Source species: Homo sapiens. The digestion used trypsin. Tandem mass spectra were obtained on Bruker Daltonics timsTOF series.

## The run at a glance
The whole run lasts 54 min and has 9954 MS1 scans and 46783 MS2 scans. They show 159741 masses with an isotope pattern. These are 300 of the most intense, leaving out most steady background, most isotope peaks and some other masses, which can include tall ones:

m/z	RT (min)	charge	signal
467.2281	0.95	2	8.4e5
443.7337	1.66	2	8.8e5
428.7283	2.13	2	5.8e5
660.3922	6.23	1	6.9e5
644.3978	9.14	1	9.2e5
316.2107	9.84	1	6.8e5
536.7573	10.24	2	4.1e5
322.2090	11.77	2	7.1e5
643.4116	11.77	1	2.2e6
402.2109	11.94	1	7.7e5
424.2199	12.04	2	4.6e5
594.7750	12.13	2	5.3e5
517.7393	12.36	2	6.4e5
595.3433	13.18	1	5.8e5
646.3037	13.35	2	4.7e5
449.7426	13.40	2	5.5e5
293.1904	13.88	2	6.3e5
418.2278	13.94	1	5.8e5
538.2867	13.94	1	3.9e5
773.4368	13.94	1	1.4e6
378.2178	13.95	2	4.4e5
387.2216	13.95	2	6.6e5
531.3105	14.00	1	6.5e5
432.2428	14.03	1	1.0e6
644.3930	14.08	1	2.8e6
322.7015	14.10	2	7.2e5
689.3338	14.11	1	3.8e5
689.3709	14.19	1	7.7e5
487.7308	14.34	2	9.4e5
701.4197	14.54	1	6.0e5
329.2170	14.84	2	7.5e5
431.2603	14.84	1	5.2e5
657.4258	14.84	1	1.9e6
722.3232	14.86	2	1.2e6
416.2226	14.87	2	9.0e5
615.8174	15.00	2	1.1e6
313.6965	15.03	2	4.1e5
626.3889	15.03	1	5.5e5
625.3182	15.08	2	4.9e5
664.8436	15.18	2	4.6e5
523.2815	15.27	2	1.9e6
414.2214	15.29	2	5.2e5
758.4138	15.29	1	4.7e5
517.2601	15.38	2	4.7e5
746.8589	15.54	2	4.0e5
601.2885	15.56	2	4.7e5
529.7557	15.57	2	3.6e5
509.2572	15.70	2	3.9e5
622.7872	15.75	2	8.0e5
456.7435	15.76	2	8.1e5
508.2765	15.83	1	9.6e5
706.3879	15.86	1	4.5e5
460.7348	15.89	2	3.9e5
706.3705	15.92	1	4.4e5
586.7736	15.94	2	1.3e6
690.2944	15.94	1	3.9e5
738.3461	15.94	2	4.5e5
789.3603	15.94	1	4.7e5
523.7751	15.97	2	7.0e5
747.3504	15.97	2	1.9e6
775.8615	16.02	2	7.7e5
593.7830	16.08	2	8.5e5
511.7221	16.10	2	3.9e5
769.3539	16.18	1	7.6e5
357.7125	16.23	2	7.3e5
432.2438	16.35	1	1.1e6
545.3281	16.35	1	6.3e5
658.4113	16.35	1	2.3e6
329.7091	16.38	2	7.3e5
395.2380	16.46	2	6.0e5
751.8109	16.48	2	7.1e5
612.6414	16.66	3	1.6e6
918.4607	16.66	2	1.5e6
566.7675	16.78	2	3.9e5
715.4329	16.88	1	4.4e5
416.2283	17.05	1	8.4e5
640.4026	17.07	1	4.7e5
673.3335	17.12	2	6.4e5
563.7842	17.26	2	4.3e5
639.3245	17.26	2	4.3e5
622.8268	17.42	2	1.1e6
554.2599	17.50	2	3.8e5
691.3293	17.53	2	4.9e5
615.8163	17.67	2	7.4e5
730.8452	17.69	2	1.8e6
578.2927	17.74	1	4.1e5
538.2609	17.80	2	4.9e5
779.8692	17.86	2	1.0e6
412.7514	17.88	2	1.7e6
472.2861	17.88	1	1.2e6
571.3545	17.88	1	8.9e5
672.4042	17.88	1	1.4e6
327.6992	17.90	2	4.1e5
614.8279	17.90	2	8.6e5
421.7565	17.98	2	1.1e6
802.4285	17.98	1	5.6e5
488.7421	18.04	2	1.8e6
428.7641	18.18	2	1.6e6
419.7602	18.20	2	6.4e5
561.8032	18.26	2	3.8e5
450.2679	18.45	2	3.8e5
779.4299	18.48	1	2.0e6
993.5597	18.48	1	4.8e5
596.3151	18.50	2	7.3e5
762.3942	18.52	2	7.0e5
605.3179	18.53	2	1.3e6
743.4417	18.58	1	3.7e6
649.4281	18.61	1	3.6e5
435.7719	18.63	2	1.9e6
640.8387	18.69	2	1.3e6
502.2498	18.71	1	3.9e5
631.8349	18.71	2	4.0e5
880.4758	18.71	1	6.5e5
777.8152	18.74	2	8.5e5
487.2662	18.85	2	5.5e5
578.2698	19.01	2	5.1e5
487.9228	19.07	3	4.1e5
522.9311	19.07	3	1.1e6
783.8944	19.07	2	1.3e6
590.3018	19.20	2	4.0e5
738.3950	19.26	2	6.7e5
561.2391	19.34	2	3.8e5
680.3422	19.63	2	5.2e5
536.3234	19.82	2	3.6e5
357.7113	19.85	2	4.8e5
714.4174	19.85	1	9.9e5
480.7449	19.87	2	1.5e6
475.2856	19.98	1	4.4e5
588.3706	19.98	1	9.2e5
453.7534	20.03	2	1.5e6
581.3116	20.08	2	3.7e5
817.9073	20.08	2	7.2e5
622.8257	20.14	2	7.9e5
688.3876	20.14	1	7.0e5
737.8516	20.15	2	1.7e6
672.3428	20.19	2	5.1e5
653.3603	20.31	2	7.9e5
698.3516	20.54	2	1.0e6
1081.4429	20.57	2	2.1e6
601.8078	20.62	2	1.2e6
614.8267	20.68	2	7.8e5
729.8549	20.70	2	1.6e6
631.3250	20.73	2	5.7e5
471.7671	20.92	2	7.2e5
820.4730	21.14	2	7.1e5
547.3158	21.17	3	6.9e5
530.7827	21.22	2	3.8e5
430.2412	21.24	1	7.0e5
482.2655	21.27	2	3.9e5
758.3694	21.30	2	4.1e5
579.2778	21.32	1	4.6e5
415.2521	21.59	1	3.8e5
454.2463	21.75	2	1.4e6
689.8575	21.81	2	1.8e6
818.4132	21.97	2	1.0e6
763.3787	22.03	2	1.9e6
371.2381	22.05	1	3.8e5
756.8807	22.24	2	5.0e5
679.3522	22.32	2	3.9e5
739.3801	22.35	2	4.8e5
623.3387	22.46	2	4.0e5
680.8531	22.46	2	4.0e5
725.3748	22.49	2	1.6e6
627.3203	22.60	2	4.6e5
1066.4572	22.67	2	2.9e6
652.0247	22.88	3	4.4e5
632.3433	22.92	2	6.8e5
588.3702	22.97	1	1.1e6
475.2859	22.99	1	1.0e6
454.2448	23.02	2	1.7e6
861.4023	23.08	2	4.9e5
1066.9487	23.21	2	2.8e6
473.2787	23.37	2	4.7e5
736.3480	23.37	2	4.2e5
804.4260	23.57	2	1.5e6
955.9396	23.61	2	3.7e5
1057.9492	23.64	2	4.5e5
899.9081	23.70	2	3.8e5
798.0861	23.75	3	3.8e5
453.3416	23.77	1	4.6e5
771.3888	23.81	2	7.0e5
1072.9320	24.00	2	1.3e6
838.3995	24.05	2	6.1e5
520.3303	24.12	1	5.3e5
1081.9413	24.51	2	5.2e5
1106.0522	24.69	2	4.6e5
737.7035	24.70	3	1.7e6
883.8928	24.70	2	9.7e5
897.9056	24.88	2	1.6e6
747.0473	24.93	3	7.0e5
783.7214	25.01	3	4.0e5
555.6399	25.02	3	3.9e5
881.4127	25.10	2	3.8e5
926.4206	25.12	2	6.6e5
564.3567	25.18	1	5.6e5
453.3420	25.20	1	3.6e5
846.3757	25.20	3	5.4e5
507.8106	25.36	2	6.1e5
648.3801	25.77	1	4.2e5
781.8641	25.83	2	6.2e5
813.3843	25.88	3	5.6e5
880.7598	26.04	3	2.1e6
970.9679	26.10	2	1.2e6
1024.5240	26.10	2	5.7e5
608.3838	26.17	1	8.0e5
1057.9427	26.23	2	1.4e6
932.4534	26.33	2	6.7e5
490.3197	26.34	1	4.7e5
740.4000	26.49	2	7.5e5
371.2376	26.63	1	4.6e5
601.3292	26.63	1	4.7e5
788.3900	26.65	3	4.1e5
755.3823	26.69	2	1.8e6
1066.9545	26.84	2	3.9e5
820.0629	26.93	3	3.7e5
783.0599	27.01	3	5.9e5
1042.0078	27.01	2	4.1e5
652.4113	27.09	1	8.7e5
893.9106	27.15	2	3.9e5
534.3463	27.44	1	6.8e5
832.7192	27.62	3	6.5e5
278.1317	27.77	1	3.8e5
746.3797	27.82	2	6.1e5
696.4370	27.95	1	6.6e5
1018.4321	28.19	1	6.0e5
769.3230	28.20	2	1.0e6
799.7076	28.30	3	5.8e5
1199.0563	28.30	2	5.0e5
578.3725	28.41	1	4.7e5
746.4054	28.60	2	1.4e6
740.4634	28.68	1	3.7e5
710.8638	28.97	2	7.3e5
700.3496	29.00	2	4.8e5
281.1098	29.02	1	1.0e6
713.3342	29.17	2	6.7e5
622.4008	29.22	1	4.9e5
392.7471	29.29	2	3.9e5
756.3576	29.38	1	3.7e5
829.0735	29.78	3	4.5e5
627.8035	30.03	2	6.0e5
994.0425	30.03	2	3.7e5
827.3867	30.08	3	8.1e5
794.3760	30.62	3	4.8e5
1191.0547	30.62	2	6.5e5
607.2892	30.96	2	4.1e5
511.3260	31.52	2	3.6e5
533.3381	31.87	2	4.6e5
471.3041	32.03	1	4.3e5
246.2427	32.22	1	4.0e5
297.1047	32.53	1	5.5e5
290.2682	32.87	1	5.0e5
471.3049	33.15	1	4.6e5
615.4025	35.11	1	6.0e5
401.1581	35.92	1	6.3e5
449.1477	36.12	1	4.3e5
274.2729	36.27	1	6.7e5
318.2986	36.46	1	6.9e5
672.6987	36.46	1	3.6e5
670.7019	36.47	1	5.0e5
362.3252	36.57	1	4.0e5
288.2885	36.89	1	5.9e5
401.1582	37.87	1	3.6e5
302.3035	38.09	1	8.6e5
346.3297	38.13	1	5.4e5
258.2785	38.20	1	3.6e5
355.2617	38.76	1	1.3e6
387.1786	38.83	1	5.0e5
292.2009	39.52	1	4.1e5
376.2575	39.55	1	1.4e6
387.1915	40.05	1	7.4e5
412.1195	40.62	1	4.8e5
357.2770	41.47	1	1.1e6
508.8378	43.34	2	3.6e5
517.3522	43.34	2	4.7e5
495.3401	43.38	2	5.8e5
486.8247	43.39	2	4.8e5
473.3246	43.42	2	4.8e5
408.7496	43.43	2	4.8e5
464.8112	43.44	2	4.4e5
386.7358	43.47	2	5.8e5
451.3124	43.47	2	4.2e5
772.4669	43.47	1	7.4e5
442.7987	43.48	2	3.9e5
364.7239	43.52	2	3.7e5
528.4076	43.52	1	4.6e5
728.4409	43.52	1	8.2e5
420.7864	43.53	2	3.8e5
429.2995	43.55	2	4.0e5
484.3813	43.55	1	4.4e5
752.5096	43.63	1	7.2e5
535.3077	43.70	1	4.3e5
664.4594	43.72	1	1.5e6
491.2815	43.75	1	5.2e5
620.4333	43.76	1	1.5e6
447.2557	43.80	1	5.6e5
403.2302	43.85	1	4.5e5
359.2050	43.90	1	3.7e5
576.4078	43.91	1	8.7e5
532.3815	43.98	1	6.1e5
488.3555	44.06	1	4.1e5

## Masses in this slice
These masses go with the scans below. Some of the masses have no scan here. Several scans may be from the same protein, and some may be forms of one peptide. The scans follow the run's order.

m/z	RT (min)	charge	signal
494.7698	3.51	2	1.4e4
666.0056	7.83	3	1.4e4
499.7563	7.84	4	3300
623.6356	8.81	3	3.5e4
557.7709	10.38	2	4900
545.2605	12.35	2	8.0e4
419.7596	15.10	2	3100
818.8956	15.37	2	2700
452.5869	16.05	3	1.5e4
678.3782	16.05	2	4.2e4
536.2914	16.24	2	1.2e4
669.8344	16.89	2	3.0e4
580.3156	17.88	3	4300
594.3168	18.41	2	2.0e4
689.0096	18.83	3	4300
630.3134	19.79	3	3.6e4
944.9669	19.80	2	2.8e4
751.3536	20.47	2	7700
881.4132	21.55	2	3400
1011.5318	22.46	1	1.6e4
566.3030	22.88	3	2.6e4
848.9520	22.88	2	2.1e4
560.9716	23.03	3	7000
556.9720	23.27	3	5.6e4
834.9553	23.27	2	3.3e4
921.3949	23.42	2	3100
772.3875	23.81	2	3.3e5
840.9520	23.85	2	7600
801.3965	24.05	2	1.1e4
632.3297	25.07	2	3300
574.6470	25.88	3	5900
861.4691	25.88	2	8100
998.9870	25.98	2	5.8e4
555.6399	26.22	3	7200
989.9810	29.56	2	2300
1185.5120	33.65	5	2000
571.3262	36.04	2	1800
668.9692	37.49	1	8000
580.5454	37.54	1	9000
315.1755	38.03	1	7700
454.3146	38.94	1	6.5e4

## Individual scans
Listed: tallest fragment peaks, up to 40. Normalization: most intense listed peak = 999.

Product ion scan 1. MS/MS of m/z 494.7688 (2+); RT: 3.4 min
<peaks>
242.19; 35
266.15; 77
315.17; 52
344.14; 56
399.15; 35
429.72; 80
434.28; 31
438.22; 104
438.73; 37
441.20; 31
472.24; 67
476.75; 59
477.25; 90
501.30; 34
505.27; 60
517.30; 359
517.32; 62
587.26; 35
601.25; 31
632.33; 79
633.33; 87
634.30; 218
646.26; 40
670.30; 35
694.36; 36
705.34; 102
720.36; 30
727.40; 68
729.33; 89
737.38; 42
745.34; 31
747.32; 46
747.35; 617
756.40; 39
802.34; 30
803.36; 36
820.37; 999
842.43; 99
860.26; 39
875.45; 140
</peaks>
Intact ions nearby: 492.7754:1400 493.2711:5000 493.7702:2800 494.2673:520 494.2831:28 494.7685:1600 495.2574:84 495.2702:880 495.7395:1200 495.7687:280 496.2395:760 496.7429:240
Annotation: b2 (242.19), y8-NH3++ (429.72), y8++ (438.22), b4 (472.24), y5 (517.30), y6 (632.33), y7-H2O (729.33), b7-H2O (737.38), y7 (747.35), b8 (842.43), y8 (875.45)
Best hit: LKDDPSVSK
Assignment confidence: 99%

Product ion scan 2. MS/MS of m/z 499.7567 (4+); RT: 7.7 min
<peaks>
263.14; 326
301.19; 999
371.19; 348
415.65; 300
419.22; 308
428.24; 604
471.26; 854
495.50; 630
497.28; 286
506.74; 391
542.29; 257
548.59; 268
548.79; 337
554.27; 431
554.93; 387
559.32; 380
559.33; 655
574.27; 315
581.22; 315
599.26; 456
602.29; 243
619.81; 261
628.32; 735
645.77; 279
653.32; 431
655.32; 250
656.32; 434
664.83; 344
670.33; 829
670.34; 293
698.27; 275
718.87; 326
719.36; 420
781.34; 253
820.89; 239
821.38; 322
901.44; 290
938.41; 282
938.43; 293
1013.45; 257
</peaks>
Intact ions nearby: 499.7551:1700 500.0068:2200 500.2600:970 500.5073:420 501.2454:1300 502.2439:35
Annotation: b5-NH3++ (263.14), y3 (301.19), b7++ (371.19), y11+++ (419.22), b4 (471.26), parent-NH3++++ (495.50), y9-H2O++ (506.74), b5 (542.29), y11-NH3++ (619.81), y11++ (628.32), b6-NH3 (653.32), y12-NH3++ (655.32), b12++ (670.33), b6 (670.34), y13-H2O++ (718.87), y13-NH3++ (719.36), y15++ (820.89), y15++ M+1 (821.38), y8 (901.44), y9-NH3 (1013.45)
Best hit: KLNDAQAPKEEDNNKPGK
Assignment confidence: 90%

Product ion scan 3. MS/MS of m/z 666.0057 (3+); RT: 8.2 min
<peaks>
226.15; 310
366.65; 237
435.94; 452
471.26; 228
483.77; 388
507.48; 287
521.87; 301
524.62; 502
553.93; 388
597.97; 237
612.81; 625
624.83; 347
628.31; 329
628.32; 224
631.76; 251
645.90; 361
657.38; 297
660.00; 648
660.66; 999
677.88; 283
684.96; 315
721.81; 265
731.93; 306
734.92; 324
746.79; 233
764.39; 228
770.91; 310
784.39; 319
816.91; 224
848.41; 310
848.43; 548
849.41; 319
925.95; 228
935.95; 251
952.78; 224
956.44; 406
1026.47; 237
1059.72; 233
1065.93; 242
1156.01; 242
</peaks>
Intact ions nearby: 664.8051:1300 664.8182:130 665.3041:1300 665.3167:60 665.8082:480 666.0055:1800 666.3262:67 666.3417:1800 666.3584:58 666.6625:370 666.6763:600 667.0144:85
Annotation: b4 (471.26), b9++ (483.77), b11++ (612.81), y11++ (628.32), y6 (657.38), parent-H2O+++ (660.00), b15++ (848.41), y17-NH3++ (925.95)
Best hit: KLNDAQAPKEEDNNKPGK
Assignment confidence: 90%

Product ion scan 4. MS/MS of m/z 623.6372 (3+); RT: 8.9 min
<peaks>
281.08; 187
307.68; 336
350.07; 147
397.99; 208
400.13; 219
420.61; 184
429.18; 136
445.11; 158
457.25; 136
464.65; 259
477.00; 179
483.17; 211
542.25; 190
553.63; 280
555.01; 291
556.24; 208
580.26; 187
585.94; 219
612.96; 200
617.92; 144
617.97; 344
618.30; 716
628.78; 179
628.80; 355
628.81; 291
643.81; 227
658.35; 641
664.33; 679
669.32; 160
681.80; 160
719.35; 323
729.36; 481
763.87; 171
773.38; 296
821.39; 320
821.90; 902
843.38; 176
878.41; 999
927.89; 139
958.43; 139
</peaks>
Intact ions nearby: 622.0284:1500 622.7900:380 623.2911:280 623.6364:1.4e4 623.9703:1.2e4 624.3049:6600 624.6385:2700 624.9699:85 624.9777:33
Annotation: b5 (542.25), y16+++ (585.94), y11++ (628.81), y6 (658.35), y12++ (664.33), y13-H2O++ (719.35), y14++ (763.87), y7 (773.38), y15++ (821.39), y16++ (878.41)
Best hit: LNDAQAPKEEDNN[+0.9840]KPGK
Assignment confidence: 35%
Also possible: LNDAQAPKEEDN[+0.9840]NKPGK [30%]

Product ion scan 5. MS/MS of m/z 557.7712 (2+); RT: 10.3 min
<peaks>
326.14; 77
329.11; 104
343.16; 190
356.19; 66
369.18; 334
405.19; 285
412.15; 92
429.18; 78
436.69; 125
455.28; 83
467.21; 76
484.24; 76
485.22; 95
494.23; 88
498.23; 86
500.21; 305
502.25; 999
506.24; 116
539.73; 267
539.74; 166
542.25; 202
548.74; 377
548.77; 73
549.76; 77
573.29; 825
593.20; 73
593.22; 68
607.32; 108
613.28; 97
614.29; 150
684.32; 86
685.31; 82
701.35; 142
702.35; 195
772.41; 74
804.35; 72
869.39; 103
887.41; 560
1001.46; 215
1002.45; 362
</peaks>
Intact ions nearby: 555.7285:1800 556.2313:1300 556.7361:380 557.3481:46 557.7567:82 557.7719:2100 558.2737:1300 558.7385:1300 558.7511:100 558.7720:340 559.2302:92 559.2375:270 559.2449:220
Annotation: b3-NH3 (326.14), b3 (343.16), y3 (405.19), b9++ (484.24), y4-NH3 (485.22), y4 (502.25), b5 (542.25), parent-H2O++ (548.77), y5 (573.29), b6 (613.28), y6-NH3 (684.32), y6 (701.35), y8-H2O (869.39), y8 (887.41), y9 (1001.46)
Best hit: LNDAQAPKEE
Assignment confidence: 99%

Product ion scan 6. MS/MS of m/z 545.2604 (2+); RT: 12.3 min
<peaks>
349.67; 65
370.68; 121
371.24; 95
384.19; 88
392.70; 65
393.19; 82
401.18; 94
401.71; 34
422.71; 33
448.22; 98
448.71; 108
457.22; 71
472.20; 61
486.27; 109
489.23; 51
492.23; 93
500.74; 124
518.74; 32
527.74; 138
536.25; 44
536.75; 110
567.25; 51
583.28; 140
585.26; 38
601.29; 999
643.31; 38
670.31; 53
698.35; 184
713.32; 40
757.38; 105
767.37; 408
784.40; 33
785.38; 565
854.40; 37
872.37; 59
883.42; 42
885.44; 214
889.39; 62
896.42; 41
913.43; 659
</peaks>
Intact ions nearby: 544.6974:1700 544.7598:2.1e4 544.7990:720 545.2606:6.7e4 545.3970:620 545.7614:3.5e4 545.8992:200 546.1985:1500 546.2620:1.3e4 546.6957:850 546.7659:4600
Annotation: no assignments
Best hit: not identified

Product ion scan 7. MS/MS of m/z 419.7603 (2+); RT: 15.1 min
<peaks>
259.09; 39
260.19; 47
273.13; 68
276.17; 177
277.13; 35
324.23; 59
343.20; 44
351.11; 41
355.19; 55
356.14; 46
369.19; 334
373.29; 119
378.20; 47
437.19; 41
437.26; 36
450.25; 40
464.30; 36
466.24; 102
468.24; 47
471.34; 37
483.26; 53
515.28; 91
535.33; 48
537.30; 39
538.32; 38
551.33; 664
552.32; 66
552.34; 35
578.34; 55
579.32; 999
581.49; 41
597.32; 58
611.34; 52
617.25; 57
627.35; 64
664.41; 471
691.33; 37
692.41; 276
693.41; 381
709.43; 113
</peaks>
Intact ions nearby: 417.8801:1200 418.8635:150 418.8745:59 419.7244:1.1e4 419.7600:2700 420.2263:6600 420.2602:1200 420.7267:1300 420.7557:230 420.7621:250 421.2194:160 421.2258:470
Annotation: no assignments
Best hit: unknown

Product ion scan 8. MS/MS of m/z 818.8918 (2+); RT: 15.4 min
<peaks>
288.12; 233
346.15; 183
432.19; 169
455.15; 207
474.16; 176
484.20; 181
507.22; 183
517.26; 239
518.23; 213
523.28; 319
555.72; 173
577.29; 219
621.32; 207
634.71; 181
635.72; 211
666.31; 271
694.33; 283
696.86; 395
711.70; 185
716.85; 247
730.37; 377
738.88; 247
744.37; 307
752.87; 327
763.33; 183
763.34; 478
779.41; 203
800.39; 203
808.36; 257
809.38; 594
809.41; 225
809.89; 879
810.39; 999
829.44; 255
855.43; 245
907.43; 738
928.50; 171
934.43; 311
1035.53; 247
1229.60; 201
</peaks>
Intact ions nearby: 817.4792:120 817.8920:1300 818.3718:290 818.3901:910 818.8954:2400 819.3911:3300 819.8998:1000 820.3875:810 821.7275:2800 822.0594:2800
Annotation: b5-H2O (455.15), b14-H2O++ (694.33), y14++ (696.86), y7 (730.37), b15-NH3++ (744.37), b15++ (752.87), b8 (808.36), parent-H2O++ (809.89), parent-NH3++ (810.39), y8 (829.44), b9 (907.43), y9 (928.50), b10 (1035.53)
Best hit: EDGNGVHVVKPGDTVN
Assignment confidence: 80%

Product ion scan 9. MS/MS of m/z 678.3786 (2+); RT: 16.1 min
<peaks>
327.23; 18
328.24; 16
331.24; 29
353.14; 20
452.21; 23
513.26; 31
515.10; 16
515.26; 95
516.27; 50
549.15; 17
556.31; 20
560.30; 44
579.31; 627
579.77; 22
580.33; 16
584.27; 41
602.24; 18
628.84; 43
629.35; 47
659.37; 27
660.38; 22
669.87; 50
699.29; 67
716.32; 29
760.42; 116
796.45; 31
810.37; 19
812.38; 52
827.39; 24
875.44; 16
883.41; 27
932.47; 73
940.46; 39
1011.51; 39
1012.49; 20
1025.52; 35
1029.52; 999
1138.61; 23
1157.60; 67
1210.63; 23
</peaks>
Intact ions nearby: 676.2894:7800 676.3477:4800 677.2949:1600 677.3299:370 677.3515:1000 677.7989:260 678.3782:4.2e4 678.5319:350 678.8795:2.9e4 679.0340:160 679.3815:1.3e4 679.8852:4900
Annotation: y3 (331.24), b10++ (513.26), y10++ (515.26), y5 (560.30), y11++ (579.31), y12++ (628.84), y12++ M+1 (629.35), y6 (659.37), parent-NH3++ (669.87), y7 (760.42), b8 (796.45), y8 (875.44), y9 (932.47), y10-H2O (1011.51), y10-NH3 (1012.49), b10 (1025.52), y10 (1029.52), b11 (1138.61), y11 (1157.60)
Best hit: VVKPGDTVNDIAK
Assignment confidence: 99%

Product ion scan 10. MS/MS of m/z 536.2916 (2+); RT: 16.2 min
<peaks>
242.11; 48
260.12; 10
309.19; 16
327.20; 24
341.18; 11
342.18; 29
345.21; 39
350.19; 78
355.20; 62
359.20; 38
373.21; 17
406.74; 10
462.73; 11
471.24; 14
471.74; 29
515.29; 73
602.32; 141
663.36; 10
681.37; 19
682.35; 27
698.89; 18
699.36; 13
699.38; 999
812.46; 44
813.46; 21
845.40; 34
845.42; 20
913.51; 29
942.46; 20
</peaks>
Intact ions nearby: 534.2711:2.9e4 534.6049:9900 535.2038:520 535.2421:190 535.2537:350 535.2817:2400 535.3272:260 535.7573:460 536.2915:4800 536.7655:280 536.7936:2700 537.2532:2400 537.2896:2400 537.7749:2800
Annotation: b3-H2O (242.11), b3 (260.12), a4 (345.21), y7++ (350.19), b4-H2O (355.20), b4 (373.21), y8++ (406.74), y6 (602.32), y7-H2O (681.37), y7-NH3 (682.35), y7 (699.38), y8 (812.46), y9 (913.51)
Best hit: SATLPVSPGSR
Assignment confidence: 70%

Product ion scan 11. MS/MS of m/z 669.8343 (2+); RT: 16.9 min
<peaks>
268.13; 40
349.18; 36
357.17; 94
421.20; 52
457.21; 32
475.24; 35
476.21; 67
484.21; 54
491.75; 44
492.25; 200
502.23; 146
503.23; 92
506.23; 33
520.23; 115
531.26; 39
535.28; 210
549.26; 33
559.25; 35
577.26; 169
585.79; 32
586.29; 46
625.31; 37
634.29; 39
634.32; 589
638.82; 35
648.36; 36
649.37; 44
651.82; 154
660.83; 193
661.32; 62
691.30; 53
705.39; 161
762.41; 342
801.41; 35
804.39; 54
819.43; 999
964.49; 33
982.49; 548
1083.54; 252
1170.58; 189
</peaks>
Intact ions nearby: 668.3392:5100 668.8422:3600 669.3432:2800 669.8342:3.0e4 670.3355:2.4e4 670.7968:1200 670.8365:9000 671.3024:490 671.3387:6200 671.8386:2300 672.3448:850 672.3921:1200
Annotation: y3 (349.18), b4 (357.17), y10++ (491.75), a5 (492.25), b5-H2O (502.23), b5 (520.23), y5 (535.28), b6-H2O (559.25), b6 (577.26), y12++ (585.79), y12++ M+1 (586.29), y13-H2O++ (625.31), b7 (634.29), y13++ (634.32), y6 (648.36), parent-H2O++ (660.83), parent-NH3++ (661.32), b8 (691.30), y7 (705.39), y8 (762.41), y9-H2O (801.41), b9 (804.39), y9 (819.43), y10-H2O (964.49), y10 (982.49), y11 (1083.54), y12 (1170.58)
Best hit: APSTYGGGLSVSSR
Assignment confidence: 99%

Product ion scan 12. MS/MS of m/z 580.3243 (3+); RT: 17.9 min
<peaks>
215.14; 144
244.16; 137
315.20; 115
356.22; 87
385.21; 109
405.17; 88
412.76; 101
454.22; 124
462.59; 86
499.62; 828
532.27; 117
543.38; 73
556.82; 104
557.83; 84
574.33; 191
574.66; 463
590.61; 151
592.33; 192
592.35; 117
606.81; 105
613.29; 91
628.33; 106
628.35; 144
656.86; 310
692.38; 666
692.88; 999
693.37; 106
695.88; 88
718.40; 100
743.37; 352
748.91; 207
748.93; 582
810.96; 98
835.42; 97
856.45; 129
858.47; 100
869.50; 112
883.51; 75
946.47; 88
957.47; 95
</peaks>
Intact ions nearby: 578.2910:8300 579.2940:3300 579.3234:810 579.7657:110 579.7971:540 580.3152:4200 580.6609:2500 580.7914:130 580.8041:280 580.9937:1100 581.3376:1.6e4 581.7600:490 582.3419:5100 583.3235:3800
Annotation: a2 (215.14), y2 (244.16), y3 (315.20), b3 (356.22), int. LAEA (385.21), y14+++ (499.62), y10++ (556.82), parent-H2O+++ (574.33), parent-NH3+++ (574.66), y11++ (592.35), y12++ (656.86), y13++ (692.38), y13++ M+1 (692.88), y7 (743.37), y14++ (748.93), y8 (856.45), b8 (883.51)
Best hit: EILAEAKKLNDAQAPK
Assignment confidence: 99%

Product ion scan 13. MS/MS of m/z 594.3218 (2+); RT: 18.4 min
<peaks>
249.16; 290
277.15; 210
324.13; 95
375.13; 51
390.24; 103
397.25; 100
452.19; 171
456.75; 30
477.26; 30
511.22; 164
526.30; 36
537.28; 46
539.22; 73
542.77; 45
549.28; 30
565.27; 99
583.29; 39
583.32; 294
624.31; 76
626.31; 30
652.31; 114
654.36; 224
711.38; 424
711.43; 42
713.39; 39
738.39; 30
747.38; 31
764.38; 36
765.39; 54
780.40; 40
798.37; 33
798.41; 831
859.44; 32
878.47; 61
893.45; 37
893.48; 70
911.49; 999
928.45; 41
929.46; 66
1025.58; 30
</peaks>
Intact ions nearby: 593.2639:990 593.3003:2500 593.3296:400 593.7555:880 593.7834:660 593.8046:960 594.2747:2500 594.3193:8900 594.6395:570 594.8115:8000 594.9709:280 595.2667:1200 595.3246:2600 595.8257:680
Annotation: a2 (249.16), b2 (277.15), int. GEH (324.13), b3 (390.24), y3 (397.25), y4 (526.30), y5 (583.32), y6 (654.36), y7 (711.38), y8-H2O (780.40), y8 (798.41), y9-H2O (893.48), y9 (911.49), b9 (928.45)
Best hit: YLLSGAGEHLK
Assignment confidence: 99%

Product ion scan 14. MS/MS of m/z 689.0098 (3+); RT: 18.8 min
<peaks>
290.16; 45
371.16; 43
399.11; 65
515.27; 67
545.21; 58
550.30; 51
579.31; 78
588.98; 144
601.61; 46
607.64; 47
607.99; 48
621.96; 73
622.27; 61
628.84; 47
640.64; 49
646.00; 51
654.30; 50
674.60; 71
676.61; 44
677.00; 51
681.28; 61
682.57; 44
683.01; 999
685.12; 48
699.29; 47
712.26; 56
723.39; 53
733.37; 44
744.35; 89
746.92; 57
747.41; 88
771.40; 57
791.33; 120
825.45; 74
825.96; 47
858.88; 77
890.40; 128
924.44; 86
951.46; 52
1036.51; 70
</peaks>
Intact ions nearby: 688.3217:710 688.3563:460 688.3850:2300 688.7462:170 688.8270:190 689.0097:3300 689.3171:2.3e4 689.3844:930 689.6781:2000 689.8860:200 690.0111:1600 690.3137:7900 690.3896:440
Compared with scan 9, this peptide measures about 709.26 Da heavier. Recurring here: that scan's y10++, y11++ and y12++.
Annotation: int. PGDT (371.16), b4-H2O (399.11), y10++ (515.27), y11++ (579.31), y12++ (628.84), y19+++ (646.00), parent-H2O+++ (683.01), b15-H2O++ (744.35), y14++ (746.92), b8-H2O (791.33), b9-H2O (890.40), b18++ (924.44), b19-NH3++ (951.46), b10 (1036.51)
Best hit: EDGN[+0.9840]GVHVVKPGDTVNDIAK
Assignment confidence: 55%

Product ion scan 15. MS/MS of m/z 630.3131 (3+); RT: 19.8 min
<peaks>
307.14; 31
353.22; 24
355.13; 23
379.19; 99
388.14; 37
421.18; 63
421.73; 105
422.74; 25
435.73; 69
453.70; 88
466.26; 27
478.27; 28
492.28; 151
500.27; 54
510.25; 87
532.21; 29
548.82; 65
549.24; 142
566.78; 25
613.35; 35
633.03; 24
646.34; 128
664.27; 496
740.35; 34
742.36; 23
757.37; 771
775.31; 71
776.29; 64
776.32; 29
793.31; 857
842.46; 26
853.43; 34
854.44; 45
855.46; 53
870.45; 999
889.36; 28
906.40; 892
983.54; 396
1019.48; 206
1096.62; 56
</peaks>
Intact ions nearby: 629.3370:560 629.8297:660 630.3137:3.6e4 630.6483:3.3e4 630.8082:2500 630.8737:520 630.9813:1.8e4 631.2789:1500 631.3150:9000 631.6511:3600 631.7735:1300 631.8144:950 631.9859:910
Annotation: y2 (307.14), b3-H2O (353.22), b6++ (379.19), y3 (421.18), b7++ (435.73), y7++ (453.70), b8++ (492.28), b4 (500.27), y8++ (510.25), y4-NH3 (532.21), b9++ (548.82), y4 (549.24), y9++ (566.78), y5 (664.27), b6-NH3 (740.35), b6 (757.37), y6-H2O (775.31), y6-NH3 (776.29), y6 (793.31), a7 (842.46), b7-NH3 (853.43), b7 (870.45), y7-NH3 (889.36), y7 (906.40), b8 (983.54), y8 (1019.48), b9 (1096.62)
Best hit: KLEEEQIILEDQNC[+57.0215]K
Assignment confidence: 99%

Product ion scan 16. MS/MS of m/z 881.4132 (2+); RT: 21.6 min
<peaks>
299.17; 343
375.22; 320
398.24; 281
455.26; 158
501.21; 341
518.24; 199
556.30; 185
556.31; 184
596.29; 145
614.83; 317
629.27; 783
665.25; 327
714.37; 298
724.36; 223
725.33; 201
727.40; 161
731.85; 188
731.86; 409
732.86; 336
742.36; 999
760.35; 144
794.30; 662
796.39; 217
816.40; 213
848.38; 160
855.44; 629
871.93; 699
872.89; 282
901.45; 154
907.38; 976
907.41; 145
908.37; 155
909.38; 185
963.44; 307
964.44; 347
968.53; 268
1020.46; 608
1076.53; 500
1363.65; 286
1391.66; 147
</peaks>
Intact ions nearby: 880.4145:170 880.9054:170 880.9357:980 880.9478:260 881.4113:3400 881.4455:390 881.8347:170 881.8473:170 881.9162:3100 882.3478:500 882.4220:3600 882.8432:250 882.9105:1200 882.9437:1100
Annotation: b4 (501.21), b5 (629.27), y5 (665.25), a6 (714.37), b6-H2O (724.36), b6-NH3 (725.33), b6 (742.36), y12++ (760.35), y6 (794.30), b7 (855.44), parent-NH3++ (872.89), y7 (907.38), b8 (968.53), y8 (1020.46)
Best hit: LEEEQIILEDQN[+0.9840]C[+57.0215]K
Assignment confidence: 55%
Also possible: LEEEQIILEDQ[+0.9840]NC[+57.0215]K [40%]

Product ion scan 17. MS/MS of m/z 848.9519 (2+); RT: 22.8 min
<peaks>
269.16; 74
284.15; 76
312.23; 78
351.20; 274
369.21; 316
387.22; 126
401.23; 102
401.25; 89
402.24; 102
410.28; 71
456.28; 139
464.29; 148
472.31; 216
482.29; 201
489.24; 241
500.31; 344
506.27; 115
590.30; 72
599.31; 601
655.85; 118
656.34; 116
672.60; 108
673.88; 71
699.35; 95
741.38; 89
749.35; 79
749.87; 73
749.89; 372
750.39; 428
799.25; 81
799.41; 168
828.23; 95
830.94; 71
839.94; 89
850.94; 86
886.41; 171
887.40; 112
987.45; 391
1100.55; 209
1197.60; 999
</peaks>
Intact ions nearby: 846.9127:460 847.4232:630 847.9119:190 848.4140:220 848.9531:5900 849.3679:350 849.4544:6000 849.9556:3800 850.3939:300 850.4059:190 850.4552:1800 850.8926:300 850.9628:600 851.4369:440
Annotation: b4-H2O (369.21), b4 (387.22), a5 (472.31), b5-H2O (482.29), y3-NH3 (489.24), b5 (500.31), y3 (506.27), y9-H2O++ (590.30), y9++ (599.31), y10++ (655.85), y12-NH3++ (741.38), y5 (749.35), y12++ (749.89), y13++ (799.41), parent-H2O++ (839.94), y6 (886.41), y7 (987.45), y8 (1100.55), y9 (1197.60)
Best hit: VVSTLPITHQDW[+31.9898]LR
Assignment confidence: 85%

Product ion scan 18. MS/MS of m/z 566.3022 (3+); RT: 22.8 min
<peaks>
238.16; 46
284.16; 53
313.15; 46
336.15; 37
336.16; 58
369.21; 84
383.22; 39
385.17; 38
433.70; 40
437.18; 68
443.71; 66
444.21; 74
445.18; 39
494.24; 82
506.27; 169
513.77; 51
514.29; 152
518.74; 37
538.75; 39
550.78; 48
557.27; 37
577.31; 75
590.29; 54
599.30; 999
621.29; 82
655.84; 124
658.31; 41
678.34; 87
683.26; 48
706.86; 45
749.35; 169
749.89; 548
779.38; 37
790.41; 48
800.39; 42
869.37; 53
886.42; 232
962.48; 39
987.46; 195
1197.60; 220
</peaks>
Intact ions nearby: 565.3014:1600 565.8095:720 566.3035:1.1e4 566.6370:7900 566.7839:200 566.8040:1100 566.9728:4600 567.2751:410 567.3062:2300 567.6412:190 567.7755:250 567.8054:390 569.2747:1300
The same neutral mass as scan 17, at another charge and at about the same time. Recurring here: that scan's y3, y5, y6, y7, y9, y9++, y10++ and y12++.
Annotation: b4-H2O (369.21), y6++ (443.71), y7++ (494.24), y3 (506.27), y8++ (550.78), int. PITHQ (577.31), y9-H2O++ (590.29), y9++ (599.30), y4 (621.29), y10++ (655.84), y5 (749.35), y12++ (749.89), y13-H2O++ (790.41), y6 (886.42), y7 (987.46), y9 (1197.60)
Best hit: VVSTLPITHQDW[+31.9898]LR
Assignment confidence: 85%

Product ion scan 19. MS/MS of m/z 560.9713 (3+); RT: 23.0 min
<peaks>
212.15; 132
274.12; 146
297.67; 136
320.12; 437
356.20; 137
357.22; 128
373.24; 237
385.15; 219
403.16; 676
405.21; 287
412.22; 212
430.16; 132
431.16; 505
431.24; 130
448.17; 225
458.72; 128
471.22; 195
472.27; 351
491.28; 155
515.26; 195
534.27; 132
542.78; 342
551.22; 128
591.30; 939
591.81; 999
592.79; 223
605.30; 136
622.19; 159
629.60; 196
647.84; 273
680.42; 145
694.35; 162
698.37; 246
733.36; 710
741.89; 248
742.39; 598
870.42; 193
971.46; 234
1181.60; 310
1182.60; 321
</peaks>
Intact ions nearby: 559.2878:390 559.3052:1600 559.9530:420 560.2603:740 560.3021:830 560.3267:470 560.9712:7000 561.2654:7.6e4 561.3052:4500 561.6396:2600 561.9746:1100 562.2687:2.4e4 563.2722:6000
Compared with scan 18, this peptide measures about 15.99 Da lighter. Shifted by that mass, divided by the ion's charge: scan 18's y4 to 605.30, y5 to 733.36, y6 to 870.42, y7 to 971.46, y8++ to 542.78.
Annotation: y3-H2O (472.27), y8-NH3++ (534.27), y8++ (542.78), y9++ (591.30), y9++ M+1 (591.81), y4 (605.30), y10++ (647.84), y11++ (698.37), y5 (733.36), y12++ (741.89), y6 (870.42), y7 (971.46), y9 (1181.60), y9 M+1 (1182.60)
Best hit: VVSTLPITHQDW[+15.9949]LR
Assignment confidence: 70%

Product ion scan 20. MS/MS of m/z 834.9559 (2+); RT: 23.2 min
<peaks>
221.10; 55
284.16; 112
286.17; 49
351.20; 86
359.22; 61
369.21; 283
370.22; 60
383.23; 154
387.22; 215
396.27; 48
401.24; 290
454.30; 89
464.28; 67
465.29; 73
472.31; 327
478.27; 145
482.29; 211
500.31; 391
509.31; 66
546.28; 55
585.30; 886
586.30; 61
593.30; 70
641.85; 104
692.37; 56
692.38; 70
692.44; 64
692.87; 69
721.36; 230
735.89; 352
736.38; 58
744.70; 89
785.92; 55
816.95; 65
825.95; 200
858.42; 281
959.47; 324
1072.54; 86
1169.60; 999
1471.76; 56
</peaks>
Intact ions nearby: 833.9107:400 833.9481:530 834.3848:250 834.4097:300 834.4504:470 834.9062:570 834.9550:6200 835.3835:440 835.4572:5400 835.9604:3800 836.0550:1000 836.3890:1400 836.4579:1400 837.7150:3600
Compared with scan 18, this peptide measures about 27.99 Da lighter. Shifted by that mass: that scan's y3 to 478.27, y4 to 593.30, y5 to 721.36, y6 to 858.42, y7 to 959.47.
Annotation: b3 (286.17), a4 (359.22), b4-H2O (369.21), b4 (387.22), int. VSTL (401.24), a5 (472.31), y3 (478.27), b5-H2O (482.29), b5 (500.31), y9++ (585.30), y4 (593.30), y10++ (641.85), y11++ (692.37), b7-H2O (692.44), y11++ M+1 (692.87), y5 (721.36), y12++ (735.89), parent-H2O++ (825.95), y6 (858.42), y7 (959.47), y8 (1072.54), y9 (1169.60)
Best hit: VVSTLPITHQDW[+3.9949]LR
Assignment confidence: 85%

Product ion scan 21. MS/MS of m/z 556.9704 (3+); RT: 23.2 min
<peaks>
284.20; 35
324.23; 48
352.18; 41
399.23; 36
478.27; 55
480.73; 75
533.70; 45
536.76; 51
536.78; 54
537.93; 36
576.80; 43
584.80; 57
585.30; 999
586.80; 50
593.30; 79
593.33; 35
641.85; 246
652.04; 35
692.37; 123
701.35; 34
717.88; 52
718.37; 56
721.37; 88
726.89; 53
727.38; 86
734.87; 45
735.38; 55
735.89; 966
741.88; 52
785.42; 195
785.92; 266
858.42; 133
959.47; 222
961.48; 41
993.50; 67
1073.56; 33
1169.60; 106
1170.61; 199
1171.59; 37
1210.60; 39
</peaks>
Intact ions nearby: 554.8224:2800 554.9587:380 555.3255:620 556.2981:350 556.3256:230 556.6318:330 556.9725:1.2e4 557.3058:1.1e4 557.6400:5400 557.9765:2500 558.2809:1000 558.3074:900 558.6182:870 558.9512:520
The same neutral mass as scan 20, at another charge and at about the same time. Shared peaks include scan 20's y5, y6, y7, y9, y9++, y10++, y11++ and y12++.
Annotation: int. LPI (324.23), y5-H2O++ (352.18), y3 (478.27), y8++ (536.78), y9-NH3++ (576.80), y9++ (585.30), y4 (593.30), y10++ (641.85), y11++ (692.37), y5 (721.37), y12-H2O++ (726.89), y12-NH3++ (727.38), y12++ (735.89), y13++ (785.42), y13++ M+1 (785.92), y6 (858.42), y7 (959.47), y9 (1169.60)
Best hit: VVSTLPITHQDW[+3.9949]LR
Assignment confidence: 85%

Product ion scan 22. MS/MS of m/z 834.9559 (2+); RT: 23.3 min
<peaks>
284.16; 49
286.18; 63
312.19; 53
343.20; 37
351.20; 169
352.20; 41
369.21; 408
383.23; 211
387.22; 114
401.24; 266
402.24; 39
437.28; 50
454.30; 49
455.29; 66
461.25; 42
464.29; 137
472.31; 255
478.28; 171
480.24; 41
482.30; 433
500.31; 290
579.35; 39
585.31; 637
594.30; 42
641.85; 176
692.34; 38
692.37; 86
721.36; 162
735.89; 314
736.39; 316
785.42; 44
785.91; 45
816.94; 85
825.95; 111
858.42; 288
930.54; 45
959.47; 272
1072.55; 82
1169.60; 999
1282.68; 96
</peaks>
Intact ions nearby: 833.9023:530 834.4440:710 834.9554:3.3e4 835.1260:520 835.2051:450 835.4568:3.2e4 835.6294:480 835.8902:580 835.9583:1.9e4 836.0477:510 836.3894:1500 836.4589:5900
The same precursor as scan 20 and at about the same time. The peaks in common include that scan's y6, y7, y8, y9, y9++, y10++, y11++ and y12++.
Annotation: b3 (286.18), int. TLP (312.19), int. ITH (352.20), b4-H2O (369.21), b4 (387.22), int. VSTL (401.24), y3-NH3 (461.25), a5 (472.31), y3 (478.28), y7++ (480.24), b5-H2O (482.30), b5 (500.31), b6-H2O (579.35), y9++ (585.31), y10++ (641.85), int. PITHQD (692.34), y11++ (692.37), y5 (721.36), y12++ (735.89), y12++ M+1 (736.39), y13++ (785.42), parent-H2O++ (825.95), y6 (858.42), b9-H2O (930.54), y7 (959.47), y8 (1072.55), y9 (1169.60), y10 (1282.68)
Best hit: VVSTLPITHQDW[+3.9949]LR
Assignment confidence: 85%

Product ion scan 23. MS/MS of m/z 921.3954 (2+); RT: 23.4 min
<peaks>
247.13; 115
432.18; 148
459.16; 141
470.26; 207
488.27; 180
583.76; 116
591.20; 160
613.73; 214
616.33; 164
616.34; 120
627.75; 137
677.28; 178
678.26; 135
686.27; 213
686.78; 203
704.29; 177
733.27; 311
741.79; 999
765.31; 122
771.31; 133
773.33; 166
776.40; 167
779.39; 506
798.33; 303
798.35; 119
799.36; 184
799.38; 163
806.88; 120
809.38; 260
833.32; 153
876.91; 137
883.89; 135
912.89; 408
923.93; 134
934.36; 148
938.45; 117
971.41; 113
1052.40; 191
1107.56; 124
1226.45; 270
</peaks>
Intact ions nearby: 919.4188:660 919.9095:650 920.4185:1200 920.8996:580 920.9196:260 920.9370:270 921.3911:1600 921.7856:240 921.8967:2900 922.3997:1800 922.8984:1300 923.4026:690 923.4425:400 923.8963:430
Annotation: y2 (247.13), y4-H2O (470.26), y4 (488.27), b5 (591.20), y5 (616.33), y6 (779.39), b7 (833.32), parent-NH3++ (912.89), b8 (934.36), b10 (1226.45)
Best hit: AETEC[+57.0215]QNTEYQQLLD
Assignment confidence: 99%

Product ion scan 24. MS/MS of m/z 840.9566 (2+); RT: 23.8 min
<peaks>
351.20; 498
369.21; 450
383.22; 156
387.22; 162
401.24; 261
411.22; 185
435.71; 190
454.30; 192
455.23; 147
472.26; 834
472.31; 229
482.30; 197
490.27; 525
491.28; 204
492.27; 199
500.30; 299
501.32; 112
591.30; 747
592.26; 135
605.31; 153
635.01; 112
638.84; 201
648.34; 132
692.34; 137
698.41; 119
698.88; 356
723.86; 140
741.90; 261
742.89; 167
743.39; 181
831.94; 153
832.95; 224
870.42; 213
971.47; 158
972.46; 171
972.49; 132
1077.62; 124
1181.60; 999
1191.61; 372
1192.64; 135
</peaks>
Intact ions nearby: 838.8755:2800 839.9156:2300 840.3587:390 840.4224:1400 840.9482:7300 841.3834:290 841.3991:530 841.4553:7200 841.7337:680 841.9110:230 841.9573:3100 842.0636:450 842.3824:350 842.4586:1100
Compared with scan 20, the neutral mass is about 12.00 Da heavier. Shared peaks include scan 20's b4 and b5. Shifted by that mass: scan 20's y3 to 490.27, y4 to 605.31, y6 to 870.42, y7 to 971.47, y9 to 1181.60.
Annotation: b4-H2O (369.21), b4 (387.22), int. VSTL (401.24), y3-H2O (472.26), a5 (472.31), b5-H2O (482.30), y3 (490.27), b5 (500.30), y9++ (591.30), y4 (605.31), y10-H2O++ (638.84), y12++ (741.90), parent-H2O++ (831.94), y6 (870.42), y7 (971.47), y9 (1181.60), b11 (1191.61)
Best hit: VVSTLPITHQDW[+15.9949]LR
Assignment confidence: 70%

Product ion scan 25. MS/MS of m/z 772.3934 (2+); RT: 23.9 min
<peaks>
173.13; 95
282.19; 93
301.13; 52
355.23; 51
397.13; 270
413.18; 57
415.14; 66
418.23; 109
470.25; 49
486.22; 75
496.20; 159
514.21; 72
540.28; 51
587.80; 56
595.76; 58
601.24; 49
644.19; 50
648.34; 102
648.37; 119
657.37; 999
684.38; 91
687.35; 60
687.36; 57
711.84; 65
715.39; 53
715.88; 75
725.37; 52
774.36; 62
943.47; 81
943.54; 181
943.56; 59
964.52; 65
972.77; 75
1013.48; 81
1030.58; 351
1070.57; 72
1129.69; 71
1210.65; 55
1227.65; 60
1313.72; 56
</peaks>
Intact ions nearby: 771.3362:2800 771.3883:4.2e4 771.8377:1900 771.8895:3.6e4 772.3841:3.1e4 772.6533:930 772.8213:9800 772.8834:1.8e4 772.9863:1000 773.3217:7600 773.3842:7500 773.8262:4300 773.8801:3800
Annotation: b4-H2O (397.13), b4 (415.14), y4 (418.23), a5 (486.22), b5-H2O (496.20), b5 (514.21), b6 (601.24), y12-H2O++ (648.37), y12++ (657.37), y8 (943.54), b9 (1013.48), y9 (1030.58), y12 (1313.72)
Best hit: DDPSVSK[+42.0106]EILAEAK
Assignment confidence: 90%

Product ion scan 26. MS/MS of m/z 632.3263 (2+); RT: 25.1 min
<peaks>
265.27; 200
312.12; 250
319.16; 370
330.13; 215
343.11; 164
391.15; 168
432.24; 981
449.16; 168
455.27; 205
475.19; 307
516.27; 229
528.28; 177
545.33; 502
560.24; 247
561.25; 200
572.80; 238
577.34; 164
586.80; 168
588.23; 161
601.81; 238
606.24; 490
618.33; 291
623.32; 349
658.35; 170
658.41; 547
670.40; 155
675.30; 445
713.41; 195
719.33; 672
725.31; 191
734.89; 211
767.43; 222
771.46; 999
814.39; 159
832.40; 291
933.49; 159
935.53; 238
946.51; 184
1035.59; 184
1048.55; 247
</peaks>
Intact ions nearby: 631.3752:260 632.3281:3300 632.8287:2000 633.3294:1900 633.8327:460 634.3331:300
Annotation: b3-H2O (312.12), b3 (330.13), y4 (432.24), y9-H2O++ (516.27), y5 (545.33), b5-H2O (588.23), b5 (606.24), parent-H2O++ (623.32), y6 (658.41), b6 (719.33), b7-H2O (814.39), b7 (832.40)
Best hit: DVDFELIKVEG
Assignment confidence: 60%

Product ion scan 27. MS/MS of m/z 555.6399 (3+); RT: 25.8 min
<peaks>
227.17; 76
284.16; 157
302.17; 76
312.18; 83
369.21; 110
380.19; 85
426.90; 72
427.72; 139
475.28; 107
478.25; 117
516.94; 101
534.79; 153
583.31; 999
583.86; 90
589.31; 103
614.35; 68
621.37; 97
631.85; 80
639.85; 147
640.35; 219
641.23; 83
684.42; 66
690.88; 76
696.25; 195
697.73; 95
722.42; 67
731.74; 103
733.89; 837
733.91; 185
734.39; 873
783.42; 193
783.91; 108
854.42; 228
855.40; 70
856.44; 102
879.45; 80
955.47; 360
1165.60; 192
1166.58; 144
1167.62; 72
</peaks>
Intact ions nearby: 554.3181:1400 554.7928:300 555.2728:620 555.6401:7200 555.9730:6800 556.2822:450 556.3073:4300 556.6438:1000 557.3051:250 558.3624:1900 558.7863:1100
Compared with scan 21, the neutral mass is about 3.99 Da lighter. Moved by the same mass, divided by the ion's charge: that scan's y4 to 589.31, y6 to 854.42, y7 to 955.47, y8++ to 534.79, y9 to 1165.60.
Annotation: int. STL-H2O (284.16), int. STL (302.17), b4-H2O (369.21), y6++ (427.72), y7++ (478.25), y8++ (534.79), y9++ (583.31), y4 (589.31), y10++ (639.85), y10++ M+1 (640.35), y12++ (733.89), y12++ M+1 (734.39), y13++ (783.42), y6 (854.42), y7 (955.47), y9 (1165.60)
Best hit: VVSTLPITHQDWLR
Assignment confidence: 99%

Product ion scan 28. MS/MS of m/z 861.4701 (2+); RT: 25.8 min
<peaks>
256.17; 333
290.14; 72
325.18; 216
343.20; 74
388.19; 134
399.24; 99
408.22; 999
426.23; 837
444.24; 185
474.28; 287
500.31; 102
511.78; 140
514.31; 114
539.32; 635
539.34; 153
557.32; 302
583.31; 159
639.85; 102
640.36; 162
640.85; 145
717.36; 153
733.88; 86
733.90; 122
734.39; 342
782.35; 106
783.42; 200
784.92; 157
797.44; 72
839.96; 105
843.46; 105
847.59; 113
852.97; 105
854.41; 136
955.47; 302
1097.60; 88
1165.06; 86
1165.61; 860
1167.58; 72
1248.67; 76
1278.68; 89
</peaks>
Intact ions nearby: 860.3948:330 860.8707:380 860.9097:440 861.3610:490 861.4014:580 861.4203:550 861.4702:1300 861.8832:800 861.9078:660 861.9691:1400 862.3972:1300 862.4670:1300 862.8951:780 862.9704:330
Against scan 27, this peptide measures about 57.03 Da heavier. Shared peaks include that scan's y7, y9, y9++, y10++, y12++ and y13++.
Annotation: b2 (256.17), b3-H2O (325.18), b3 (343.20), b4-H2O (426.23), b4 (444.24), y3 (474.28), b5-H2O (539.32), b5 (557.32), y9++ (583.31), y10++ (639.85), y5 (717.36), y12++ (733.90), y13++ (783.42), parent-NH3++ (852.97), y7 (955.47), y9 (1165.61), b11 (1248.67), y10 (1278.68)
Best hit: [+57.0215]-VVSTLPITHQDWLR
Assignment confidence: 90%

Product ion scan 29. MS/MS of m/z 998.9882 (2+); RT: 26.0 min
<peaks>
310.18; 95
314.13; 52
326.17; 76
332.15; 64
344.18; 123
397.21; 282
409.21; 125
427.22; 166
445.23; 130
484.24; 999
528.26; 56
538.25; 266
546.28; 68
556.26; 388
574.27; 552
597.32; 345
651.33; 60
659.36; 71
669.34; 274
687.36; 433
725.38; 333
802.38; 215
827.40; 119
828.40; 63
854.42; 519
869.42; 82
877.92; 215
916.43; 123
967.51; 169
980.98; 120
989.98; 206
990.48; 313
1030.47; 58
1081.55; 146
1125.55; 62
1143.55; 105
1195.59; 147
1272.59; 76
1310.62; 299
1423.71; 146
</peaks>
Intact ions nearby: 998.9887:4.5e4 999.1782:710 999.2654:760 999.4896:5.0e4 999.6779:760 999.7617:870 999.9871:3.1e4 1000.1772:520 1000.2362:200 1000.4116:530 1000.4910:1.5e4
Annotation: y2 (310.18), int. TTE-H2O (314.13), b3-H2O (326.17), int. TTE (332.15), b3 (344.18), y3 (397.21), b4-H2O (427.22), b4 (445.23), y4 (484.24), a5 (546.28), b5-H2O (556.26), b5 (574.27), y5 (597.32), a6 (659.36), b6-H2O (669.34), b6 (687.36), y6 (725.38), b7 (802.38), y14++ (827.40), y7 (854.42), y15-NH3++ (869.42), y15++ (877.92), b8 (916.43), y8 (967.51), parent-H2O++ (989.98), parent-NH3++ (990.48), b9 (1030.47), y9 (1081.55), b10-H2O (1125.55), b10 (1143.55), y10 (1195.59), b11 (1272.59), y11 (1310.62), y12 (1423.71)
Best hit: ELTTEIDNNIEQISSYK
Assignment confidence: 99%

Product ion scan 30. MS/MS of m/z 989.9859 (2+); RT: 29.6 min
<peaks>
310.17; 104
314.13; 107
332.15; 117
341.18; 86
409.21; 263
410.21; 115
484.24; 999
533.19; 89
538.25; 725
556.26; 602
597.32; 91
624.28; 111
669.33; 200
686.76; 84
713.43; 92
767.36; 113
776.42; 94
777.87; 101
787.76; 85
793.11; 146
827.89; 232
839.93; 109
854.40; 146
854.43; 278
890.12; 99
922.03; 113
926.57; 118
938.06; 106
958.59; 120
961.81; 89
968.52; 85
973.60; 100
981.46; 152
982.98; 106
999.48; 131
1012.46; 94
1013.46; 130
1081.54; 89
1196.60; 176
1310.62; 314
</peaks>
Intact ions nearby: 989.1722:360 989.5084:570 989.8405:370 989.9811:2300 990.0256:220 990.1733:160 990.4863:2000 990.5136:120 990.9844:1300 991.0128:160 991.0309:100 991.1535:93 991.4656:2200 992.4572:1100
Annotation: y2 (310.17), int. T[-18.0106]TE (314.13), b4-H2O (409.21), y4 (484.24), b5-H2O (538.25), b5 (556.26), y5 (597.32), b6 (669.33), y7 (854.43), parent-NH3++ (981.46), b9 (1012.46), y9 (1081.54), y11 (1310.62)
Best hit: ELT[-18.0106]TEIDNNIEQISSYK
Assignment confidence: 35%
Also possible: ELTT[-18.0106]EIDNNIEQISSYK [35%]; E[-18.0106]LTTEIDNNIEQISSYK [15%]

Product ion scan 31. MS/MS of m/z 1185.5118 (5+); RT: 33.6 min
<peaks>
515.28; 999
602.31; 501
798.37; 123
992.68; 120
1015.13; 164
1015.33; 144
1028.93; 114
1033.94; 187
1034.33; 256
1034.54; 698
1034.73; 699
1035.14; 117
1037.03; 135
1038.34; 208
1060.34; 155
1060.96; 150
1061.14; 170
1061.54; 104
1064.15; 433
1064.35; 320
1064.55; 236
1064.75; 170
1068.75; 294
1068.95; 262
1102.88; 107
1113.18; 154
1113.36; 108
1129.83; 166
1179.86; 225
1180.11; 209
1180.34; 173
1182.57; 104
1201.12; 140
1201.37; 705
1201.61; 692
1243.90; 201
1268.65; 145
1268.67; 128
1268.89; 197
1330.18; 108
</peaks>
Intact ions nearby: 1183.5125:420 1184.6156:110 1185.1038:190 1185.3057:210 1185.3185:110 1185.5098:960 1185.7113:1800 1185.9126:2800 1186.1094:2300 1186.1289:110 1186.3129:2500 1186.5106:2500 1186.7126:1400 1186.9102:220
Annotation: no assignments
Best hit: none found

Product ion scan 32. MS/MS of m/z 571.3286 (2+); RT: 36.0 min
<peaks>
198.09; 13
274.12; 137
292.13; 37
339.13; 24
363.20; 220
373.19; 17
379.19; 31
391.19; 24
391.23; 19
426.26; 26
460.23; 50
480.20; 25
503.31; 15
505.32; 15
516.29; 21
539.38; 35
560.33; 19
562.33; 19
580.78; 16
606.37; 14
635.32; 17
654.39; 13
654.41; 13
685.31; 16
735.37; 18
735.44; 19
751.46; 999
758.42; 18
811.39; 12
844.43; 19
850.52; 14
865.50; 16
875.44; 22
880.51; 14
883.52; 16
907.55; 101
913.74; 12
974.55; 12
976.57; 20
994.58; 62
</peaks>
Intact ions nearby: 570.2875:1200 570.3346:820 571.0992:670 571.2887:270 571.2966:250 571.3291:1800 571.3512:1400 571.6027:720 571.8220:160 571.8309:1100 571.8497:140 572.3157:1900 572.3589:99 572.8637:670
Annotation: b3-H2O (274.12), b3 (292.13), a4 (363.20), b4 (391.19), parent-H2O++ (562.33), y6 (751.46), y8 (907.55), y9-H2O (976.57), y9 (994.58)
Best hit: FSGVLRAHVR
Assignment confidence: 25%

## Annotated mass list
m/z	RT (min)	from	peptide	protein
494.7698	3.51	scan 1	LKDDPSVSK	spa of Staphylococcus aureus, a contaminant
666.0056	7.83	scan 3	KLNDAQAPKEEDNNKPGK	spa of Staphylococcus aureus, a contaminant
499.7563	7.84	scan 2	KLNDAQAPKEEDNNKPGK	spa of Staphylococcus aureus, a contaminant
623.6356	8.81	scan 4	LNDAQAPKEEDNN[+0.9840]KPGK (only a guess)	spa of Staphylococcus aureus, a contaminant, if the peptide is right
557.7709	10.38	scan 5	LNDAQAPKEE	spa of Staphylococcus aureus, a contaminant
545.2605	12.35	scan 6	unassigned	-
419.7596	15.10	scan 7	unassigned	-
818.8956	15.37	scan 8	EDGNGVHVVKPGDTVN (uncertain)	spa of Staphylococcus aureus, a contaminant, if the peptide is right
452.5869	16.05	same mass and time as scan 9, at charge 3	VVKPGDTVNDIAK	spa of Staphylococcus aureus, a contaminant
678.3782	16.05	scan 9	VVKPGDTVNDIAK	spa of Staphylococcus aureus, a contaminant
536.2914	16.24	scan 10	SATLPVSPGSR (uncertain)	-
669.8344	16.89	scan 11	APSTYGGGLSVSSR	KRT16 (or a close relative), a contaminant
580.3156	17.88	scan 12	EILAEAKKLNDAQAPK	spa of Staphylococcus aureus, a contaminant
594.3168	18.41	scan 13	YLLSGAGEHLK	MYH9
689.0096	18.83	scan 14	EDGN[+0.9840]GVHVVKPGDTVNDIAK (uncertain)	spa of Staphylococcus aureus, a contaminant, if the peptide is right
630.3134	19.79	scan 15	KLEEEQIILEDQNC[+57.0215]K	MYH9
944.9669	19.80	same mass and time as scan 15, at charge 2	KLEEEQIILEDQNC[+57.0215]K	MYH9
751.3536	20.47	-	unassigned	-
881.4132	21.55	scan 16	LEEEQIILEDQN[+0.9840]C[+57.0215]K (site uncertain)	MYH9
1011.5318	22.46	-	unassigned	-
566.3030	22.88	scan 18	VVSTLPITHQDW[+31.9898]LR	-
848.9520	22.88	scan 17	VVSTLPITHQDW[+31.9898]LR	-
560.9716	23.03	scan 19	VVSTLPITHQDW[+15.9949]LR (uncertain)	-
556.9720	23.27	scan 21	VVSTLPITHQDW[+3.9949]LR	-
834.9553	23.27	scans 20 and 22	VVSTLPITHQDW[+3.9949]LR	-
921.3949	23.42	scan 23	AETEC[+57.0215]QNTEYQQLLD	KRT10 (or a close relative), a contaminant
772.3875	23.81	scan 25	DDPSVSK[+42.0106]EILAEAK	spa of Staphylococcus aureus, a contaminant
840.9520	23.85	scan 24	VVSTLPITHQDW[+15.9949]LR (uncertain)	-
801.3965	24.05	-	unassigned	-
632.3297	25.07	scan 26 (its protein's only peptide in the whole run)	DVDFELIKVEG (uncertain)	CCT5, if the peptide is right (rests on one peptide)
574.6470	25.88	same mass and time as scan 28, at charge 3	[+57.0215]-VVSTLPITHQDWLR	-
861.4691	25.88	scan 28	[+57.0215]-VVSTLPITHQDWLR	-
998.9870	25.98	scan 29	ELTTEIDNNIEQISSYK	KRT10 (or a close relative), a contaminant
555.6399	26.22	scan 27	VVSTLPITHQDWLR	-
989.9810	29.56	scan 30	ELT[-18.0106]TEIDNNIEQISSYK (site uncertain)	KRT10 (or a close relative), a contaminant
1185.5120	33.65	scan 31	unassigned	-
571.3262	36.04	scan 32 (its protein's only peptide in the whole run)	FSGVLRAHVR (only a guess)	RREB1, if the peptide is right (rests on one peptide)
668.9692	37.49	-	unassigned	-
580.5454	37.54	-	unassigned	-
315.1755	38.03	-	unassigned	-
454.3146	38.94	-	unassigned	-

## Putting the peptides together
- Scans 1, 2, 3, 5, 9, 12 and 25: 6 peptides of Immunoglobulin G-binding protein A (spa, P38507, Staphylococcus aureus), a common contaminant. These scans cover residues 303-336 and 416-428 of its 508 residues. Scans 4, 8 and 14 may belong here too.
- Scans 13, 15 and 16: 3 peptides of Myosin-9 (MYH9, P35579). These scans cover residues 279-289 and 975-989 of its 1960 residues.
- Scans 23, 29 and 30: 2 peptides of Keratin, type I cytoskeletal 10 (KRT10, P13645), a common contaminant. These scans cover residues 346-362 and 423-437 of its 584 residues.